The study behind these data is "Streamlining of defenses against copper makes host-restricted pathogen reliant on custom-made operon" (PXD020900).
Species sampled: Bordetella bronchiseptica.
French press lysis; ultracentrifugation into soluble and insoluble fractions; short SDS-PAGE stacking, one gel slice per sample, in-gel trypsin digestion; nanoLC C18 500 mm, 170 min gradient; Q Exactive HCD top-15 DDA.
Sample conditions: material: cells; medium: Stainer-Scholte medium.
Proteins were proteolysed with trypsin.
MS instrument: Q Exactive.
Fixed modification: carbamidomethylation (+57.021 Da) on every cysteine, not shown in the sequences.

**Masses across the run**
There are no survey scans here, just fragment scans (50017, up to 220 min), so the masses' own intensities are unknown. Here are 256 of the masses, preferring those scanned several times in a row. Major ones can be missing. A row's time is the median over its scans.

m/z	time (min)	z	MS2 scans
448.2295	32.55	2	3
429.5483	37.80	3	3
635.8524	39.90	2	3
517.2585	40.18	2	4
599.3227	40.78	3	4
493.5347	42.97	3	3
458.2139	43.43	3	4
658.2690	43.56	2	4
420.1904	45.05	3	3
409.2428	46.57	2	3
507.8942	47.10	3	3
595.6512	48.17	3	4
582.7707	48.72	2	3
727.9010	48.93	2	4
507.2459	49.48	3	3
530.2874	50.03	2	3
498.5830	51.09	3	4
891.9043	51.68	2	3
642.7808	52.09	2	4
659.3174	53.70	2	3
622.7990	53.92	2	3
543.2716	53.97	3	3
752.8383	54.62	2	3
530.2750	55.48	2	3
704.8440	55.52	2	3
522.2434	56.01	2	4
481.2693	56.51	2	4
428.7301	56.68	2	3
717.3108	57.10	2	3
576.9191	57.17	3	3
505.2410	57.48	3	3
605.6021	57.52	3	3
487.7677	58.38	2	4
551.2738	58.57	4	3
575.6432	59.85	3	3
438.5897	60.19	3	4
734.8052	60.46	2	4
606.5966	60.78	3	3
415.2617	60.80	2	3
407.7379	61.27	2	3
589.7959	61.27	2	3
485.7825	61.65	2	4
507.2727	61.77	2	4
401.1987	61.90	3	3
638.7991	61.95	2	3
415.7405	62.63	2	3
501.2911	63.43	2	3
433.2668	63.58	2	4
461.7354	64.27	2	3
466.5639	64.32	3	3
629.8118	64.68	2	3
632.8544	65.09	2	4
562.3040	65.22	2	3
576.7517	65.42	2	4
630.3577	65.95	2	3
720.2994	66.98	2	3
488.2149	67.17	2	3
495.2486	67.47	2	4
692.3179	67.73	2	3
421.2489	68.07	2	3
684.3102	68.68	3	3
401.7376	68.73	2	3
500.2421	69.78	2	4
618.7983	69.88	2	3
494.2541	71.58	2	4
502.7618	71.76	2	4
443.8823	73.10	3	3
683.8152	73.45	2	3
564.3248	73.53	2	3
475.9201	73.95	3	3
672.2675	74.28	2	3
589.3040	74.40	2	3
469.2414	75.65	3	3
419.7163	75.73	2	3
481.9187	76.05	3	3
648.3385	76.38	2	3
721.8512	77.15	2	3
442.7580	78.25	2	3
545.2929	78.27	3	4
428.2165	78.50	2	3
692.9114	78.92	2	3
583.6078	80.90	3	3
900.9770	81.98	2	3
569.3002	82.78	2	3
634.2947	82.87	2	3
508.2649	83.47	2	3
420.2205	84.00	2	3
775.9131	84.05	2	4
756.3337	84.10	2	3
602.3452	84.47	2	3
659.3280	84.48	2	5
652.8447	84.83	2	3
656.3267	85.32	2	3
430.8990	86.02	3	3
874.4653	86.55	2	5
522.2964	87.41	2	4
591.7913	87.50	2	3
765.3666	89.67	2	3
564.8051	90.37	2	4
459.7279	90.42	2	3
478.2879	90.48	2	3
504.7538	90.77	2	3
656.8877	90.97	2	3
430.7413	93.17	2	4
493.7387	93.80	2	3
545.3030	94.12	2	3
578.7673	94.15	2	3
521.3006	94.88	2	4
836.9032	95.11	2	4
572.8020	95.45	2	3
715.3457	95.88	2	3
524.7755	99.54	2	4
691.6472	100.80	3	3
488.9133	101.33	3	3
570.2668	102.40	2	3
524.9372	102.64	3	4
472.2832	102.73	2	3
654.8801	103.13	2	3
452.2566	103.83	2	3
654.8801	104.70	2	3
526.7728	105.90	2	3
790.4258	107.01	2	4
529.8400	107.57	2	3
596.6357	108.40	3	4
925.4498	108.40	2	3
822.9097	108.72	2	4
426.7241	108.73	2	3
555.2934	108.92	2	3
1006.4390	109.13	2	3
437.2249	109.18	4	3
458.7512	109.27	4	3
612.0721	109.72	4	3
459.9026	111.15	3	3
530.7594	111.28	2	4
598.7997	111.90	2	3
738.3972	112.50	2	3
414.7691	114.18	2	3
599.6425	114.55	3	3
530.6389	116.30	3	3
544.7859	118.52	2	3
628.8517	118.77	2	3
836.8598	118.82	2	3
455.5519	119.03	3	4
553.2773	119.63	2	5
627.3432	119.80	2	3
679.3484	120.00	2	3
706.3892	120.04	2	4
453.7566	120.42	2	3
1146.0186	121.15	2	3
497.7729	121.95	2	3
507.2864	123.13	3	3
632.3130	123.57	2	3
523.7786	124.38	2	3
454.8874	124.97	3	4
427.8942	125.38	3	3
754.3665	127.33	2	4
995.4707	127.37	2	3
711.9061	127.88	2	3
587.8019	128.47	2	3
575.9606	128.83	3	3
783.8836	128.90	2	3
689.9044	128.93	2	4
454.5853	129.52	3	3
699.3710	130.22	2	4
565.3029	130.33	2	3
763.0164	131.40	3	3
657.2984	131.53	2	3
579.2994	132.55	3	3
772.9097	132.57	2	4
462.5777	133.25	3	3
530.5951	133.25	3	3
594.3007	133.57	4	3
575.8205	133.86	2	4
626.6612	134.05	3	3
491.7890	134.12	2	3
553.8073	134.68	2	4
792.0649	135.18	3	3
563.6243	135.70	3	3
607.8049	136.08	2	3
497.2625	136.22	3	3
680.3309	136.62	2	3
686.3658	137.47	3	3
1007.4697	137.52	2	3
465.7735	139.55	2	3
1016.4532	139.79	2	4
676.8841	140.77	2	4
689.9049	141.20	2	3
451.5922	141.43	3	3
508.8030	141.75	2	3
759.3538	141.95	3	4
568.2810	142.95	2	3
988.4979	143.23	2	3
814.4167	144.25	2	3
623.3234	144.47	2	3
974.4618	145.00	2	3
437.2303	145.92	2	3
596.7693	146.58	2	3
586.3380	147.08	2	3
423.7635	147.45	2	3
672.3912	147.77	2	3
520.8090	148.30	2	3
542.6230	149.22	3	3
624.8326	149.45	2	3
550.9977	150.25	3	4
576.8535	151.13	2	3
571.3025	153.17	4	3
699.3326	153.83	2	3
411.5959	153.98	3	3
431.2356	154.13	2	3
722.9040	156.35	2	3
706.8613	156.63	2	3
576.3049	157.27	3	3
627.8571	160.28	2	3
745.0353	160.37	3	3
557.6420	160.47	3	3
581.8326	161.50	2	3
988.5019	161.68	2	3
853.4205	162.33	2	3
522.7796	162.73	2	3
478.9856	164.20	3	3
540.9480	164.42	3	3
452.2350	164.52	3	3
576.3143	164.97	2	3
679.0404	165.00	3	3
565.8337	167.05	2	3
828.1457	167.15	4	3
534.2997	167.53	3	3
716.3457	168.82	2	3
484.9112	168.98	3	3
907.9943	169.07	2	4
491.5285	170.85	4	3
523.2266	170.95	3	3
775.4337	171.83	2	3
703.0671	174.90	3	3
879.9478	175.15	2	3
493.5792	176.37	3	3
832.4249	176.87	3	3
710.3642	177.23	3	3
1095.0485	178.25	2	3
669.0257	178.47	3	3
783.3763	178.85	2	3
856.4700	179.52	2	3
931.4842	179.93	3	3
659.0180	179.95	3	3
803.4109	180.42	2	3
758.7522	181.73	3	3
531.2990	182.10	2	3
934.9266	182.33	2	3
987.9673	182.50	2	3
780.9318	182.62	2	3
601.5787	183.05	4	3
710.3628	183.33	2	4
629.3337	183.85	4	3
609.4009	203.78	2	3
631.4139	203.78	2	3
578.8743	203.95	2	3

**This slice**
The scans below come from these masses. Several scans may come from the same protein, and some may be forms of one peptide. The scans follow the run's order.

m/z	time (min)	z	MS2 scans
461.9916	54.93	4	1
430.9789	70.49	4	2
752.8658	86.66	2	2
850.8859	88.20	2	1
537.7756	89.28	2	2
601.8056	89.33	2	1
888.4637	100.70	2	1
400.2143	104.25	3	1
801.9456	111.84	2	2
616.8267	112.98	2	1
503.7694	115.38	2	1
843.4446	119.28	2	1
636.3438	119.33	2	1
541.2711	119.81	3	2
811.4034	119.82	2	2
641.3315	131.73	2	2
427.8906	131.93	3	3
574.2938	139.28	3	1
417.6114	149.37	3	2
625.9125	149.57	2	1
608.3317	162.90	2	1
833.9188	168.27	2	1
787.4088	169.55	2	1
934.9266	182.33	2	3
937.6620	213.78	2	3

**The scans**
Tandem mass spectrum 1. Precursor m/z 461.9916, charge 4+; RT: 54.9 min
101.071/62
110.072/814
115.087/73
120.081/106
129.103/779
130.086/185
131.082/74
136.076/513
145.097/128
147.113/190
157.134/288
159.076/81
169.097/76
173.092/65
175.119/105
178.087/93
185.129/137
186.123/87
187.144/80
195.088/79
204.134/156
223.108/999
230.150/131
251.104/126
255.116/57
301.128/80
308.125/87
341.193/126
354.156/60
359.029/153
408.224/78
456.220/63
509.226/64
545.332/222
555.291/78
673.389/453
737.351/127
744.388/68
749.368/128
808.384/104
Suggested sequence: none found

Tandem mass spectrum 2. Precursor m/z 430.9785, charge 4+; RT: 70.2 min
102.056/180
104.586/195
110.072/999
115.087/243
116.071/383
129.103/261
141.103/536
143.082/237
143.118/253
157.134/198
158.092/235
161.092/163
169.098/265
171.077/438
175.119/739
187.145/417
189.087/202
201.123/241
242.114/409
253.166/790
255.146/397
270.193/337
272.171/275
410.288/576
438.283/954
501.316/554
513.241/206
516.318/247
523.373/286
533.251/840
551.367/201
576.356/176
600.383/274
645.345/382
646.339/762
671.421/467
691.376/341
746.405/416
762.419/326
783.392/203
Suggested sequence: LRPALNEGSHITCPR (confidence 0.99)
Protein: Ribonuclease E (rne, A0A0H3LUC4)
Peak annotations:
ion	m/z
E immonium	102.056
H immonium	110.072
internal PA-CO	141.103
y1-NH3	158.092
internal PA	169.098
y1	175.119
b2-NH3	253.166
y2-NH3	255.146
b2	270.193
y2	272.171
a4	410.288
b4	438.283
a5	523.373
y4	533.251
b5	551.367
b12++	645.345
y5	646.339
y6	783.392

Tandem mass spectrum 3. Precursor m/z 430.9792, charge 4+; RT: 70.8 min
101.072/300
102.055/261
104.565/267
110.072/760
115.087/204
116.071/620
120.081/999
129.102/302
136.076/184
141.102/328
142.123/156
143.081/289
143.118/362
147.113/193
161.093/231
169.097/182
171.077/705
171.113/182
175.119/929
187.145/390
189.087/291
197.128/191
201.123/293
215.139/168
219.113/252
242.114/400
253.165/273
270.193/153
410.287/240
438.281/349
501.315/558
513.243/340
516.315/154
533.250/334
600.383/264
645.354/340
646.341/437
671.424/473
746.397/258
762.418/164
Same precursor as scan 2. The peaks in common include scan 2's b2, b4, b12++, y1, y4 and y5.
Suggested sequence: LRPALNEGSHITCPR (confidence 0.90)
Protein: Ribonuclease E (rne, A0A0H3LUC4)
Peak annotations:
ion	m/z
E immonium	102.055
H immonium	110.072
y1	175.119
b2-NH3	253.165
b2	270.193
a4	410.287
b4	438.281
y4	533.250
b12++	645.354
y5	646.341

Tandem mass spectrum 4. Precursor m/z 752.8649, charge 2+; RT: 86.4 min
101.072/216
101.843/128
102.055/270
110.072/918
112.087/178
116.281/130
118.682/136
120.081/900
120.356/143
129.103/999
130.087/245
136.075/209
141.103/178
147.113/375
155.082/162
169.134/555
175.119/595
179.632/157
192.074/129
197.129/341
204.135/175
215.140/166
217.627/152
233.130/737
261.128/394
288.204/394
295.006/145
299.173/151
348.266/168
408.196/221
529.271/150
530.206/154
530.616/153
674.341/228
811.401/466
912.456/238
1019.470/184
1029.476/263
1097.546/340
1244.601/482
Suggested sequence: M[Oxidation]LFNATHQEELR (confidence 0.99)
Protein: Ribonuclease E (rne, A0A0H3LUC4)
Peak annotations:
ion	m/z
Q immonium	101.072
E immonium	102.055
H immonium	110.072
R-NH3 immonium	112.087
F immonium	120.081
y1	175.119
b2-CH4SO	197.129
a2	233.130
b2	261.128
y2	288.204
b3	408.196
y6	811.401
y7	912.456
y10	1244.601

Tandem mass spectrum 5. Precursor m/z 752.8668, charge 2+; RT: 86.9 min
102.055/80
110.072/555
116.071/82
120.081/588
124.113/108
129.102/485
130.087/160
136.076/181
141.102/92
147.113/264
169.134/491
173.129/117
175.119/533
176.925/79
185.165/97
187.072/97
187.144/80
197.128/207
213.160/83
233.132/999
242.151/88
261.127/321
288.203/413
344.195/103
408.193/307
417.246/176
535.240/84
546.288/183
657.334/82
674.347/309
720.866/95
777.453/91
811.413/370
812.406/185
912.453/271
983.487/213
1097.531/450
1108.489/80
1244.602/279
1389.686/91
Same precursor as scan 4. The peaks in common include scan 4's b2, b3, y1, y2, y6, y7 and y10.
Suggested sequence: M[Oxidation]LFNATHQEELR (confidence 0.99)
Protein: Ribonuclease E (rne, A0A0H3LUC4)
Peak annotations:
ion	m/z
E immonium	102.055
H immonium	110.072
F immonium	120.081
y1	175.119
b2-CH4SO	197.128
a2	233.132
b2	261.127
y2	288.203
b3-CH4SO	344.195
b3	408.193
y3	417.246
y4	546.288
y5	674.347
parent-CH4SO++	720.866
y6	811.413
y7	912.453
y8	983.487
y9	1097.531
y10	1244.602

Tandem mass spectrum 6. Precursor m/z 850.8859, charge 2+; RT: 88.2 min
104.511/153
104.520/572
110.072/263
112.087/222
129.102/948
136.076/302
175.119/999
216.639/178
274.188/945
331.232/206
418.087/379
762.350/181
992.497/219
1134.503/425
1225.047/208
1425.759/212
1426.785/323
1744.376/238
Suggested sequence: none found

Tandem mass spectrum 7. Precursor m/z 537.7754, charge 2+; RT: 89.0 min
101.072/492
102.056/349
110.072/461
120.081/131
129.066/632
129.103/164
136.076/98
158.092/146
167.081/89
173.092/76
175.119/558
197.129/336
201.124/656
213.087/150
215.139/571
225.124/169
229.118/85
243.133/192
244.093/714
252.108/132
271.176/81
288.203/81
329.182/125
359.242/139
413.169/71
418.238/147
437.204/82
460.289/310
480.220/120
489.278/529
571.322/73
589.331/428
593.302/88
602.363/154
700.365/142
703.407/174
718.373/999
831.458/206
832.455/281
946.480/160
Suggested sequence: GADIEETALR (confidence 0.99)
Protein: Ribonuclease E (rne, A0A0H3LUC4)
Peak annotations:
ion	m/z
a2	101.072
E immonium	102.056
b2	129.066
y1-NH3	158.092
internal TA	173.092
y1	175.119
internal DI-CO	201.124
internal IE-CO	215.139
internal IE-H2O	225.124
internal DI	229.118
internal IE	243.133
b3	244.093
y2-NH3	271.176
y2	288.203
y3	359.242
y4	460.289
y5-H2O	571.322
y5	589.331
y6-H2O	700.365
y6	718.373
y7	831.458
y8	946.480

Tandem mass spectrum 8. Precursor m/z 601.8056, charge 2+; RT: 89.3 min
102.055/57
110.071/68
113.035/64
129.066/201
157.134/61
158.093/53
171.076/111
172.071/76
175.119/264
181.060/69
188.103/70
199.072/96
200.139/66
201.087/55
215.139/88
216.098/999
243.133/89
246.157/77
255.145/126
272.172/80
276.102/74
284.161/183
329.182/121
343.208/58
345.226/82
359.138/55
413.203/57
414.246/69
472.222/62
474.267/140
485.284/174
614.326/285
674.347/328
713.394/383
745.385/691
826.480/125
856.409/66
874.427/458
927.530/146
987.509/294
Suggested sequence: TNLEAAEEVAR (confidence 0.99)
Protein: Ribonuclease E (rne, A0A0H3LUC4)
Peak annotations:
ion	m/z
E immonium	102.055
y1-NH3	158.093
y1	175.119
a2	188.103
b2-NH3	199.072
internal EA	201.087
internal LE-CO	215.139
b2	216.098
internal LE	243.133
y2	246.157
b3	329.182
y3	345.226
y4	474.267
y6	674.347
y7	745.385
y8-H2O	856.409
y8	874.427
y9	987.509
Another precursor seems to contribute: AGM[Oxidation]TLVEAAAPR, charge 2, m/z 601.81; its peaks: b2 129.066, y2 272.172, b3 276.102, y3 343.208, y4 414.246, y5 485.284, y6 614.326, y7 713.394, y8 826.480, y9 927.530

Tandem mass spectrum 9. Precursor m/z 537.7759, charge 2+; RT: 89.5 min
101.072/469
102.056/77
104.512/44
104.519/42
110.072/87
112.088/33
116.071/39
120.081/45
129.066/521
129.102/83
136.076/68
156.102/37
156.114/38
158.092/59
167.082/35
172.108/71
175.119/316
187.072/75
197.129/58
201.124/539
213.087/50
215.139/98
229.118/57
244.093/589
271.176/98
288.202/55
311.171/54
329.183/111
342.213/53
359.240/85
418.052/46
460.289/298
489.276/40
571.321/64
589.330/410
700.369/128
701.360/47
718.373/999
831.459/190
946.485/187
Same precursor as scan 7. Recurring here: scan 7's y1, y2, y3, y4, y5, y6, y7 and y8.
Suggested sequence: GADIEETALR (confidence 0.99)
Protein: Ribonuclease E (rne, A0A0H3LUC4)
Peak annotations:
ion	m/z
a2	101.072
E immonium	102.056
R-NH3 immonium	112.088
b2	129.066
y1-NH3	158.092
y1	175.119
internal AD	187.072
internal DI-CO	201.124
internal DI	229.118
b3	244.093
y2-NH3	271.176
y2	288.202
y3-NH3	342.213
y3	359.240
y4	460.289
y5-H2O	571.321
y5	589.330
y6-H2O	700.369
y6	718.373
y7	831.459
y8	946.485

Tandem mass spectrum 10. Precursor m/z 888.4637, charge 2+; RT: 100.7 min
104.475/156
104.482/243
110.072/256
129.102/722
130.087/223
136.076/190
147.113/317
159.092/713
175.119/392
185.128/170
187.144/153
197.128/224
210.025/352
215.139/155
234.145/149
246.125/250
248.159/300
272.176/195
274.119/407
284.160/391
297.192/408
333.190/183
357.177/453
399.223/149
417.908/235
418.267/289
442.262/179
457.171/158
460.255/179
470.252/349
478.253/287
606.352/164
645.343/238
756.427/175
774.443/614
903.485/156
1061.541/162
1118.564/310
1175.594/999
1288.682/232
Suggested sequence: LTSWLGGSAEPAKTETK (confidence 0.99)
Protein: Ribonuclease E (rne, A0A0H3LUC4)
Peak annotations:
ion	m/z
y1-H2O	129.102
y1-NH3	130.087
y1	147.113
W immonium	159.092
a2	187.144
b2-H2O	197.128
b2	215.139
internal SW-CO	246.125
y2	248.159
internal SW	274.119
b3-H2O	284.160
internal PAK	297.192
y4	478.253
y5	606.352
y7-H2O	756.427
y7	774.443
y8	903.485
y10	1061.541
y11	1118.564
y12	1175.594
y13	1288.682

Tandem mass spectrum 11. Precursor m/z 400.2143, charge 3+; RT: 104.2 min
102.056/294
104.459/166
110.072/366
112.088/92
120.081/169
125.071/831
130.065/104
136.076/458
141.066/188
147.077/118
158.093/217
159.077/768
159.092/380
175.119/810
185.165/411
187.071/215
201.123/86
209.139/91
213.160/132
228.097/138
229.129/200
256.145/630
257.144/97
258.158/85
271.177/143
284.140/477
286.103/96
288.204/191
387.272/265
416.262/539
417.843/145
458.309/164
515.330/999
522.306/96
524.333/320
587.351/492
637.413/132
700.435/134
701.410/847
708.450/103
Suggested sequence: DAESSALHVLR isolated at M+1 (confidence 0.99)
Protein: Ribonuclease E (rne, A0A0H3LUC4)
Peak annotations:
ion	m/z
E immonium	102.056
H immonium	110.072
R-NH3 immonium	112.088
y1-NH3	158.093
a2	159.077
y1	175.119
b2	187.071
y2-NH3	271.177
y2	288.204
y3	387.272
y4	524.333
y5	637.413
y6	708.450

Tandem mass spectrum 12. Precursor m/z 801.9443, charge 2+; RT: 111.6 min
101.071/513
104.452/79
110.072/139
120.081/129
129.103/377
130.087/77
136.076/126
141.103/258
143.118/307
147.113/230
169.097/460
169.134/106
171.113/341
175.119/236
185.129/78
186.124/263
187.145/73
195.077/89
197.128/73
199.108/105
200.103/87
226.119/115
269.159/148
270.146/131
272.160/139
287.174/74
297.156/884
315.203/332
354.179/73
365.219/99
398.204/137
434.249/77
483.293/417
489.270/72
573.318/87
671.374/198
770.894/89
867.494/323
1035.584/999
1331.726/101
Suggested sequence: GITPAQPAPVSTPAPAK (confidence 0.99)
Protein: Ribonuclease E (rne, A0A0H3LUC4)
Peak annotations:
ion	m/z
Q immonium	101.071
y1-H2O	129.103
y1-NH3	130.087
internal PA-CO	141.103
a2	143.118
y1	147.113
internal PA	169.097
internal PV-CO	169.134
b2	171.113
internal PV	197.128
internal TP	199.108
internal AQ	200.103
internal QP	226.119
internal TPA	270.146
b3	272.160
internal PAQ	297.156
y3	315.203
internal PAPV	365.219
internal TPAQ	398.204
y9++	434.249
y5	483.293
y12-H2O++	573.318
y7	671.374
y9	867.494
y11	1035.584
y14	1331.726

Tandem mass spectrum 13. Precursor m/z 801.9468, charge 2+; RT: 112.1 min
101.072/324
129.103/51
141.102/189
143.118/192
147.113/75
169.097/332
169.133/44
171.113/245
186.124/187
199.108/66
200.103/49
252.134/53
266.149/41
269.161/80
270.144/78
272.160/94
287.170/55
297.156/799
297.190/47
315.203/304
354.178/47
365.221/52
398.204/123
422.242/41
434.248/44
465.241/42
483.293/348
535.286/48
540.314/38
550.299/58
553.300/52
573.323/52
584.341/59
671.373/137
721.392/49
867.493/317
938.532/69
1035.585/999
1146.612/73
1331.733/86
The same precursor as scan 12. Shared peaks include scan 12's y1, y3, y5, y7, y9, y9++, y11 and y14.
Suggested sequence: GITPAQPAPVSTPAPAK (confidence 0.99)
Protein: Ribonuclease E (rne, A0A0H3LUC4)
Peak annotations:
ion	m/z
Q immonium	101.072
y1-H2O	129.103
internal PA-CO	141.102
a2	143.118
y1	147.113
internal PA	169.097
b2	171.113
internal TP	199.108
internal AQ	200.103
internal TPA-H2O	252.134
internal PAP	266.149
internal TPA	270.144
b3	272.160
internal PAQ	297.156
y3-H2O	297.190
y3	315.203
internal PAPV	365.221
internal TPAQ	398.204
b5-H2O	422.242
y9++	434.248
y5	483.293
b6-H2O	550.299
internal PAPVST	553.300
y12-H2O++	573.323
y6	584.341
y7	671.373
y9	867.493
y10	938.532
y11	1035.585
y12-NH3	1146.612
y14	1331.733

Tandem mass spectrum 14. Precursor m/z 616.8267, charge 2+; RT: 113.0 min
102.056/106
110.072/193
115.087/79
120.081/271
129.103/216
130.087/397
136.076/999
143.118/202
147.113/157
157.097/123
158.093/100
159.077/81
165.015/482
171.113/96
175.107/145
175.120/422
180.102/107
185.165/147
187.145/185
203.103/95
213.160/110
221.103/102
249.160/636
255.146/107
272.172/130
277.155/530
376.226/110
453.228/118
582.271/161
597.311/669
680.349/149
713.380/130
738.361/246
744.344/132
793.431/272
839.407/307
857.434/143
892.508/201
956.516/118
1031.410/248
Suggested sequence: YLVLM[Oxidation]PNNPR (confidence 0.99)
Protein: Ribonuclease E (rne, A0A0H3LUC4)
Peak annotations:
ion	m/z
Y immonium	136.076
y1-NH3	158.093
y1	175.120
internal LV-CO	185.165
internal LV	213.160
a2	249.160
y2-NH3	255.146
y2	272.172
b2	277.155
b3	376.226
y5	597.311
y6-CH4SO	680.349
y6	744.344
y7-CH4SO	793.431
y7	857.434
y8-CH4SO	892.508
y8	956.516

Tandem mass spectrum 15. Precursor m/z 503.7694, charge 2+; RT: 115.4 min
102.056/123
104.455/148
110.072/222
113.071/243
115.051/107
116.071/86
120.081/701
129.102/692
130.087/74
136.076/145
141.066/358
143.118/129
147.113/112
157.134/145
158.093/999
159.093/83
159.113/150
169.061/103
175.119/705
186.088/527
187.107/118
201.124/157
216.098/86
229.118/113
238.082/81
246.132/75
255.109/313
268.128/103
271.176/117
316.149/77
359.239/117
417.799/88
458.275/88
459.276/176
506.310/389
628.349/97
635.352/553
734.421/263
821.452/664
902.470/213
Suggested sequence: NASVEFALR (confidence 0.99)
Protein: Competence/damage-inducible protein CinA (cinA, A0ABR4RHA1)
Peak annotations:
ion	m/z
E immonium	102.056
F immonium	120.081
a2	158.093
internal SV-CO	159.113
b2-NH3	169.061
y1	175.119
b2	186.088
internal SV	187.107
internal VE-CO	201.124
internal VE	229.118
b3-H2O	255.109
y2-NH3	271.176
internal SVE	316.149
y3	359.239
y4	506.310
y5	635.352
y6	734.421
y7	821.452

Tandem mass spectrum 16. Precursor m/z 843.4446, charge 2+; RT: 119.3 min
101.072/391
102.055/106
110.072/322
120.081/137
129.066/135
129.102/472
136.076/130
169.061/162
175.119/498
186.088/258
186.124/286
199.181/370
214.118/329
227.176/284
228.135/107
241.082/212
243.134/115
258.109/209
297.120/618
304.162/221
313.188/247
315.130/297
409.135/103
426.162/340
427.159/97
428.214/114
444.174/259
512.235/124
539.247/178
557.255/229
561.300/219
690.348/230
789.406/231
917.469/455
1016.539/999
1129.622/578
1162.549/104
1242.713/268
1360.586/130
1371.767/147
Suggested sequence: EGQELIVQVEKEER (confidence 0.90)
Protein: Ribonuclease E (rne, A0A0H3LUC4)
Peak annotations:
ion	m/z
Q immonium	101.072
a1	102.055
b2-H2O	169.061
y1	175.119
internal GQ	186.088
internal LI-CO	199.181
internal LI	227.176
internal VQ	228.135
internal EL	243.134
internal QE	258.109
b3-H2O	297.120
y2	304.162
b3	315.130
b4-H2O	426.162
internal GQEL	428.214
b4	444.174
b5-H2O	539.247
b5	557.255
y4	561.300
y5	690.348
y6	789.406
y7	917.469
y8	1016.539
y9	1129.622
y10	1242.713

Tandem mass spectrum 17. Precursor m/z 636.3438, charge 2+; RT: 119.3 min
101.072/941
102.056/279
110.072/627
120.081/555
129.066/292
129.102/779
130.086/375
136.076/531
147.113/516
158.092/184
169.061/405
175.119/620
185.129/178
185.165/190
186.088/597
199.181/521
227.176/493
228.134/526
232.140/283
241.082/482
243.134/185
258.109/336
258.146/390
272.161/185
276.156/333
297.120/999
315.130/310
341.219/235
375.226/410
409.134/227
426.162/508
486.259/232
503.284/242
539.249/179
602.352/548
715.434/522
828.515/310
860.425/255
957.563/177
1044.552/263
Compared with scan 16, the neutral mass is about 414.20 Da lighter. The peaks in common include that scan's b3. Shifted by that mass: scan 16's y9 to 715.434 (y6 here), y10 to 828.515 (y7 here).
Suggested sequence: EGQELIVQVEK (confidence 0.99)
Protein: Ribonuclease E (rne, A0A0H3LUC4)
Peak annotations:
ion	m/z
Q immonium	101.072
a1	102.056
y1-H2O	129.102
y1-NH3	130.086
y1	147.113
internal GQ-CO	158.092
b2-H2O	169.061
internal GQ	186.088
internal LI-CO	199.181
internal LI	227.176
internal VQ	228.134
internal EL	243.134
internal QE	258.109
y2-H2O	258.146
y2	276.156
b3-H2O	297.120
b3	315.130
internal IVQ	341.219
y3	375.226
b4-H2O	426.162
y4-NH3	486.259
y4	503.284
b5-H2O	539.249
y5	602.352
y6	715.434
y7	828.515
y8	957.563

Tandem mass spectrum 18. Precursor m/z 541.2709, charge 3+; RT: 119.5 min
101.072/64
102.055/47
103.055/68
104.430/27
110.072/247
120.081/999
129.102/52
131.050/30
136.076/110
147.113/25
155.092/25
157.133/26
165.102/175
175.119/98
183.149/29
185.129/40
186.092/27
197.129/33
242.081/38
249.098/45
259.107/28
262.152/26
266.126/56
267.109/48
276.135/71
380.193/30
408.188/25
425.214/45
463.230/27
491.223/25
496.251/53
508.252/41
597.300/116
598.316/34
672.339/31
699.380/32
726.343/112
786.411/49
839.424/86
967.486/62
Suggested sequence: FQIEHQIETAYSR (confidence 0.99)
Protein: Ribonuclease E (rne, A0A0H3LUC4)
Peak annotations:
ion	m/z
Q immonium	101.072
E immonium	102.055
H immonium	110.072
F immonium	120.081
Y immonium	136.076
y1	175.119
internal EH-H2O	249.098
b2-NH3	259.107
y2	262.152
internal HQ	266.126
internal EH	267.109
b2	276.135
internal IEH	380.193
y3-NH3	408.188
y3	425.214
y4	496.251
internal QIEH	508.252
y5	597.300
y6	726.343
y7	839.424
y8	967.486

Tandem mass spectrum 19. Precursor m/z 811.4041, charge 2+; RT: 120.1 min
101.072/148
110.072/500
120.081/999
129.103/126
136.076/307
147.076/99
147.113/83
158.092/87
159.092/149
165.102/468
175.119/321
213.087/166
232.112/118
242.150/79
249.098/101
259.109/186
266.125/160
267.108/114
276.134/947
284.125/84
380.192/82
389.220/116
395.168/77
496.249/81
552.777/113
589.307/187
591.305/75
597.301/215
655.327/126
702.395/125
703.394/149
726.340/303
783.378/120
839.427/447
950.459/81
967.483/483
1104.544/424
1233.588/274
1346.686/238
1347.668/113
Same neutral mass as scan 18, at another charge. Shared peaks include scan 18's b2, y1, y4, y5, y6, y7 and y8.
Suggested sequence: FQIEHQIETAYSR (confidence 0.99)
Protein: Ribonuclease E (rne, A0A0H3LUC4)
Peak annotations:
ion	m/z
Q immonium	101.072
H immonium	110.072
F immonium	120.081
Y immonium	136.076
y1-NH3	158.092
y1	175.119
internal QI	242.150
internal EH-H2O	249.098
b2-NH3	259.109
internal HQ	266.125
internal EH	267.108
b2	276.134
internal IEH	380.192
b3	389.220
internal EHQ	395.168
y4	496.249
y9++	552.777
y5	597.301
b5	655.327
y6	726.340
b6	783.378
y7	839.427
y8-NH3	950.459
y8	967.483
y9	1104.544
y10	1233.588
y11	1346.686

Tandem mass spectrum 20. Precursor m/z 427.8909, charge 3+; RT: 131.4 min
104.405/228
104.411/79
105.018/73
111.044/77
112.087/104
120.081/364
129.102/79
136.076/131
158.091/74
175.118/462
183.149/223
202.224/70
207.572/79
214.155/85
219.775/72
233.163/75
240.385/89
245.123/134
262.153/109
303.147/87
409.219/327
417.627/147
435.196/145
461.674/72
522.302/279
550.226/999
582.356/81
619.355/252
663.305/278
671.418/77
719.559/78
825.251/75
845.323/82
Suggested sequence: YRDDIPLFSR (confidence 0.99)
Protein: Ribonuclease E (rne, A0A0H3LUC4)
Peak annotations:
ion	m/z
R-NH3 immonium	112.087
F immonium	120.081
Y immonium	136.076
y1-NH3	158.091
y1	175.118
y2-NH3	245.123
y2	262.153
b2-NH3	303.147
y3	409.219
b3	435.196
y4	522.302
b4	550.226
y5	619.355
b5	663.305

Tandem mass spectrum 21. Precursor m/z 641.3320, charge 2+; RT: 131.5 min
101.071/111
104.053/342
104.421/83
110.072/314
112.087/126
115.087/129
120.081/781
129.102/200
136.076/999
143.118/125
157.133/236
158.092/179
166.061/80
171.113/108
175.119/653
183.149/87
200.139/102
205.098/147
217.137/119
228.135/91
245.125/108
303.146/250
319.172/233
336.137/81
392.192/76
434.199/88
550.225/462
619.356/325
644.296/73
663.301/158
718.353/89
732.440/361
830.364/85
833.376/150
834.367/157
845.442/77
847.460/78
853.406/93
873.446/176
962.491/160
Same neutral mass as scan 20, at another charge and at about the same time. The peaks in common include scan 20's b4, y1 and y5.
Suggested sequence: YRDDIPLFSR (confidence 0.99)
Protein: Ribonuclease E (rne, A0A0H3LUC4)
Peak annotations:
ion	m/z
R-NH3 immonium	112.087
F immonium	120.081
Y immonium	136.076
y1-NH3	158.092
y1	175.119
y2-NH3	245.125
b2-NH3	303.146
y3-NH3	392.192
b4	550.225
y5	619.356
y6	732.440
y7	847.460
b7	873.446
y8	962.491

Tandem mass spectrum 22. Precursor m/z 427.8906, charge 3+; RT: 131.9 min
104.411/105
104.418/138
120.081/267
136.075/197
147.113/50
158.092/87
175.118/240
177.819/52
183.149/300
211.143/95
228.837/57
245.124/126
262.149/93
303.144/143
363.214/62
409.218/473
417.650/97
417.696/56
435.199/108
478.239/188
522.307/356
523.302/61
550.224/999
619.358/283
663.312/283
Same neutral mass as scan 21, at another charge and at about the same time. Shared peaks include that scan's b4, y1 and y5.
Suggested sequence: YRDDIPLFSR (confidence 0.99)
Protein: Ribonuclease E (rne, A0A0H3LUC4)
Peak annotations:
ion	m/z
F immonium	120.081
Y immonium	136.075
y1-NH3	158.092
y1	175.118
internal IP-CO	183.149
internal IP	211.143
y2-NH3	245.124
y2	262.149
b2-NH3	303.144
y3	409.218
b3	435.199
y4	522.307
b4	550.224
y5	619.358
b5	663.312

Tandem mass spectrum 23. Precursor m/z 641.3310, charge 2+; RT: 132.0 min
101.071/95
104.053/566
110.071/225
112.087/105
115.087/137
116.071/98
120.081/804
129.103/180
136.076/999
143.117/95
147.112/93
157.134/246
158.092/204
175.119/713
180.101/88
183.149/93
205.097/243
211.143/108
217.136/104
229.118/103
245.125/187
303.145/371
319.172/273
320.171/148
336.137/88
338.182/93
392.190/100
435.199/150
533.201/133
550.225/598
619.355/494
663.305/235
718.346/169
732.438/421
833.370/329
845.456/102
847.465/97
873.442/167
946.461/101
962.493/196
Same precursor as scan 21. The peaks in common include that scan's b4, b7, y1, y5, y6, y7 and y8.
Suggested sequence: YRDDIPLFSR (confidence 0.99)
Protein: Ribonuclease E (rne, A0A0H3LUC4)
Peak annotations:
ion	m/z
R-NH3 immonium	112.087
F immonium	120.081
Y immonium	136.076
y1-NH3	158.092
y1	175.119
internal IP-CO	183.149
internal IP	211.143
internal DI	229.118
y2-NH3	245.125
b2-NH3	303.145
b2	320.171
y3-NH3	392.190
b3	435.199
b4-NH3	533.201
b4	550.225
y5	619.355
b5	663.305
y6	732.438
a7	845.456
y7	847.465
b7	873.442
y8	962.493

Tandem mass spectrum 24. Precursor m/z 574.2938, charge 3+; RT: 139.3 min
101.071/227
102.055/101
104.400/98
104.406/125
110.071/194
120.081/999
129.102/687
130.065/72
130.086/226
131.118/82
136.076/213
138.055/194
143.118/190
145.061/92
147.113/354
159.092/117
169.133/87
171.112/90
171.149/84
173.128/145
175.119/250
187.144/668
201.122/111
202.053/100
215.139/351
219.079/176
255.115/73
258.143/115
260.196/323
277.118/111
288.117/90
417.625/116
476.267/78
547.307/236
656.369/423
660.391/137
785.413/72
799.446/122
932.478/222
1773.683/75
Suggested sequence: unassigned

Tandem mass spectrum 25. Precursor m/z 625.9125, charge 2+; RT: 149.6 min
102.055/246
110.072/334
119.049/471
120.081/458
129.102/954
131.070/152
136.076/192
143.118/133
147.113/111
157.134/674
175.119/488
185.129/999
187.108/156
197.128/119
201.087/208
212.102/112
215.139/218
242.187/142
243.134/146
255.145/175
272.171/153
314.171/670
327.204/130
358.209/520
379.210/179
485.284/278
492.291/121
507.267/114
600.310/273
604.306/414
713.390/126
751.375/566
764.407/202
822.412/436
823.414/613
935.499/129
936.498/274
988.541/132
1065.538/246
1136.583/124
Suggested sequence: LKVNLVLIPNK (confidence 0.90)
Protein: Ribonuclease E (rne, A0A0H3LUC4)
Peak annotations:
ion	m/z
y1-H2O	129.102
y1	147.113
b2	242.187
y3	358.209
Another precursor seems to contribute: LAELAFSVNER, charge 2, m/z 624.83; its peaks: y1 175.119, b2 185.129, b3 314.171, y5 604.306, y6 751.375, y7 822.412, y8 935.499

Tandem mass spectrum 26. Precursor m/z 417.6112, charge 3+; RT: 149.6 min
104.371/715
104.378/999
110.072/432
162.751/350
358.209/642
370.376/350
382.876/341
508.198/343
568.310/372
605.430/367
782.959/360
Suggested sequence: LKVNLVLIPNK (confidence 0.60)
Protein: Ribonuclease E (rne, A0A0H3LUC4), if the peptide is right
Peak annotations:
ion	m/z
y3	358.209

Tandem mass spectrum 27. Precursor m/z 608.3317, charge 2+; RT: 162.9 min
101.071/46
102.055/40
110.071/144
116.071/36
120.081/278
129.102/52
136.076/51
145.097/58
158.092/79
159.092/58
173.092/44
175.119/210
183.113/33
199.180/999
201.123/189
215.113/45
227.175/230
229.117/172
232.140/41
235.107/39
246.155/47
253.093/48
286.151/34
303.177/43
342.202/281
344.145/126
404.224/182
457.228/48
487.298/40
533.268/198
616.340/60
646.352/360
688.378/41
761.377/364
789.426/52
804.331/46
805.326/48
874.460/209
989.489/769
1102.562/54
Suggested sequence: LIDLDIETAGR (confidence 0.99)
Protein: Ribonuclease E (rne, A0A0H3LUC4)
Peak annotations:
ion	m/z
E immonium	102.055
internal TA-CO	145.097
y1-NH3	158.092
internal TA	173.092
y1	175.119
a2	199.180
internal ID-CO	201.123
y2-NH3	215.113
b2	227.175
internal ID	229.117
y2	232.140
y3-NH3	286.151
y3	303.177
b3	342.202
internal DLD	344.145
y4	404.224
internal IDLD	457.228
y5	533.268
y6	646.352
y7	761.377
y8	874.460
y9	989.489
y10	1102.562

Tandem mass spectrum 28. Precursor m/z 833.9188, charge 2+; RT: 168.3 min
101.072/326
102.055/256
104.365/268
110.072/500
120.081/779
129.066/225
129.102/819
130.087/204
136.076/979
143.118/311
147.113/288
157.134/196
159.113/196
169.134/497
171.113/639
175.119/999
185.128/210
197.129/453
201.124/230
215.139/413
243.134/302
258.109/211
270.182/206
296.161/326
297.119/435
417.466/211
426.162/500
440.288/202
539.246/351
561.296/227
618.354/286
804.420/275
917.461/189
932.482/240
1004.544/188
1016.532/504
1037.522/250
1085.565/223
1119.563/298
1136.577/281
Suggested sequence: ELAAYDTDGIATLSAR (confidence 0.90)
Protein: MaoC-like protein (L490_2176, A0ABR4RFQ5)
Peak annotations:
ion	m/z
a1	102.055
Y immonium	136.076
y1	175.119
a2	215.139
b2	243.134
b3-H2O	296.161
y6	618.354
y10	1004.544
y11	1119.563

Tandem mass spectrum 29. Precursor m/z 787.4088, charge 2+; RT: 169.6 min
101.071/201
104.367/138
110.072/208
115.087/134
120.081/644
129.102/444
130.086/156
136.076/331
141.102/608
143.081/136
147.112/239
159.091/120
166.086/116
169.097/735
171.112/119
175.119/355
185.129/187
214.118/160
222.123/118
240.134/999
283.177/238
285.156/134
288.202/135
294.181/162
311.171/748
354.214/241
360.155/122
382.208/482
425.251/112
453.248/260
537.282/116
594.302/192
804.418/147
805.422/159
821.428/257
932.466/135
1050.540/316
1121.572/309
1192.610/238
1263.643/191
Suggested sequence: APAAAAATQGGLGGWFK (confidence 0.99)
Protein: Ribonuclease E (rne, A0A0H3LUC4)
Peak annotations:
ion	m/z
Q immonium	101.071
internal AA-CO	115.087
F immonium	120.081
y1-H2O	129.102
y1-NH3	130.086
a2	141.102
internal AA	143.081
y1	147.112
W immonium	159.091
b2	169.097
internal GL	171.112
internal AAA	214.118
b3-H2O	222.123
b3	240.134
a4	283.177
internal AAAA	285.156
y2	294.181
b4	311.171
a5	354.214
b5	382.208
a6	425.251
b6	453.248
y4	537.282
y5	594.302
y8	821.428
y9-NH3	932.466
y10	1050.540
y11	1121.572
y12	1192.610
y13	1263.643

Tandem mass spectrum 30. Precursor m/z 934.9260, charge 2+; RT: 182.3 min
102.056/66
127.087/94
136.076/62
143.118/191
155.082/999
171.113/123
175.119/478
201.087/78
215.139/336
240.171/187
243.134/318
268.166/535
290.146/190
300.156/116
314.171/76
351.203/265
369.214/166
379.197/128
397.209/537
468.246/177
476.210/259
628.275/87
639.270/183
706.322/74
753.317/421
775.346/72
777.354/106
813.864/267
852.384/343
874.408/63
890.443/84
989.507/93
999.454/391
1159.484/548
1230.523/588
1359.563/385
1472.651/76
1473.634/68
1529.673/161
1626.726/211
Suggested sequence: IEPGLEACFVNYGEDR (confidence 0.99)
Protein: Ribonuclease E (rne, A0A0H3LUC4)
Peak annotations:
ion	m/z
E immonium	102.056
internal PG-CO	127.087
Y immonium	136.076
internal GL-CO	143.118
internal PG	155.082
internal GL	171.113
y1	175.119
internal EA	201.087
a2	215.139
b2	243.134
internal PGL	268.166
y2	290.146
internal GLE	300.156
internal LEA	314.171
a4	369.214
b4-H2O	379.197
b4	397.209
internal PGLEA	468.246
y4	476.210
internal PGLEAC	628.275
y5	639.270
y6	753.317
y14++	813.864
y7	852.384
y8	999.454
y9	1159.484
y10	1230.523
y11	1359.563
y12	1472.651
y13	1529.673
y14	1626.726
Another precursor seems to contribute: AGQM[Oxidation]DFDVVIASPDTMR, charge 2, m/z 934.93; its peaks: y6 706.322, y7 777.354, y8 890.443, y9 989.507

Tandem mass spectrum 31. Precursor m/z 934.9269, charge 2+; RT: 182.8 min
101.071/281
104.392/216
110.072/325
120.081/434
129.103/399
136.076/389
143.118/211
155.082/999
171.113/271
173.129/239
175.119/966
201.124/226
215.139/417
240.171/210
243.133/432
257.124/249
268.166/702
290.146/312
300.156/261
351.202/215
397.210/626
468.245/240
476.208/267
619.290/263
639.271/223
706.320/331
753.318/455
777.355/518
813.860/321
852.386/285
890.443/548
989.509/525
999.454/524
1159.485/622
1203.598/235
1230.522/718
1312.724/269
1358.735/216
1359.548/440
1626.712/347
The same precursor as scan 30. The peaks in common include scan 30's y6, y7, y8, y9, y10, y11, y14 and y14++.
Suggested sequence: IEPGLEACFVNYGEDR (confidence 0.99)
Protein: Ribonuclease E (rne, A0A0H3LUC4)
Peak annotations:
ion	m/z
F immonium	120.081
Y immonium	136.076
internal GL-CO	143.118
internal PG	155.082
internal GL	171.113
y1	175.119
a2	215.139
b2	243.133
internal PGL	268.166
y2	290.146
internal GLE	300.156
b4	397.210
internal PGLEA	468.245
y4	476.208
y5	639.271
y6	753.318
y14++	813.860
y7	852.386
y8	999.454
y9	1159.485
y10	1230.522
y11	1359.548
y14	1626.712
Another precursor seems to contribute: AGQM[Oxidation]DFDVVIASPDTMR, charge 2, m/z 934.93; its peaks: b3 257.124, y5 619.290, y6 706.320, y7 777.355, y8 890.443, y9 989.509, y11 1203.598

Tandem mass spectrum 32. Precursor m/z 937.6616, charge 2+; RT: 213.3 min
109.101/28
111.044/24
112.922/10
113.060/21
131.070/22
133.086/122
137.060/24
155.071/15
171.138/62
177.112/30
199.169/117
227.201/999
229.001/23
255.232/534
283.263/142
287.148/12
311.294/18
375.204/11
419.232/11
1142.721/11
Suggested sequence: unassigned

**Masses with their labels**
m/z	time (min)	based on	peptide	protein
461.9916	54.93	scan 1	not assigned	-
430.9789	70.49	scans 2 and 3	LRPALNEGSHITCPR	rne
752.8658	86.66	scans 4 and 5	M[Oxidation]LFNATHQEELR	rne
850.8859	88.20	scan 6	not assigned	-
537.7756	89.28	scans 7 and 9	GADIEETALR	rne
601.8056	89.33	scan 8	TNLEAAEEVAR	rne
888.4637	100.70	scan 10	LTSWLGGSAEPAKTETK	rne
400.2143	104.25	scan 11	DAESSALHVLR isolated at M+1	rne
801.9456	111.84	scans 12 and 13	GITPAQPAPVSTPAPAK	rne
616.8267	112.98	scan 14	YLVLM[Oxidation]PNNPR	rne
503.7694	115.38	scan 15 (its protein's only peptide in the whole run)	NASVEFALR	cinA (rests on one peptide)
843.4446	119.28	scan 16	EGQELIVQVEKEER	rne
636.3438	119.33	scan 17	EGQELIVQVEK	rne
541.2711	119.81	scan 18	FQIEHQIETAYSR	rne
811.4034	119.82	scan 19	FQIEHQIETAYSR	rne
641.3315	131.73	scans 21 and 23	YRDDIPLFSR	rne
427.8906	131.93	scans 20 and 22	YRDDIPLFSR	rne
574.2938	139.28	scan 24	not assigned	-
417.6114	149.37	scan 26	LKVNLVLIPNK (uncertain)	rne, if the peptide is right
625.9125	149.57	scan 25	LKVNLVLIPNK	rne
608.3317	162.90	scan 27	LIDLDIETAGR	rne
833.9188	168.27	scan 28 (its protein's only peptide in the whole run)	ELAAYDTDGIATLSAR	MaoC-like protein (A0ABR4RFQ5) (rests on one peptide)
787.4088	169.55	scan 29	APAAAAATQGGLGGWFK	rne
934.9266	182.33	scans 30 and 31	IEPGLEACFVNYGEDR	rne
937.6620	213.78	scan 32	not assigned	-

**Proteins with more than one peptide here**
- Scans 2, 3, 4, 5, 7, 8, 9, 10, 11, 12, 13, 14, 16, 17, 18, 19, 20, 21, 22, 23, 25, 27, 29, 30 and 31: 16 peptides of Ribonuclease E (rne, A0A0H3LUC4). These scans cover residues 4-15, 24-34, 49-64, 95-108, 125-134, 257-279, 310-330, 390-404, 413-423, 464-474, 529-562 and 564-580 of its 1046 residues. Scan 26 may belong here too.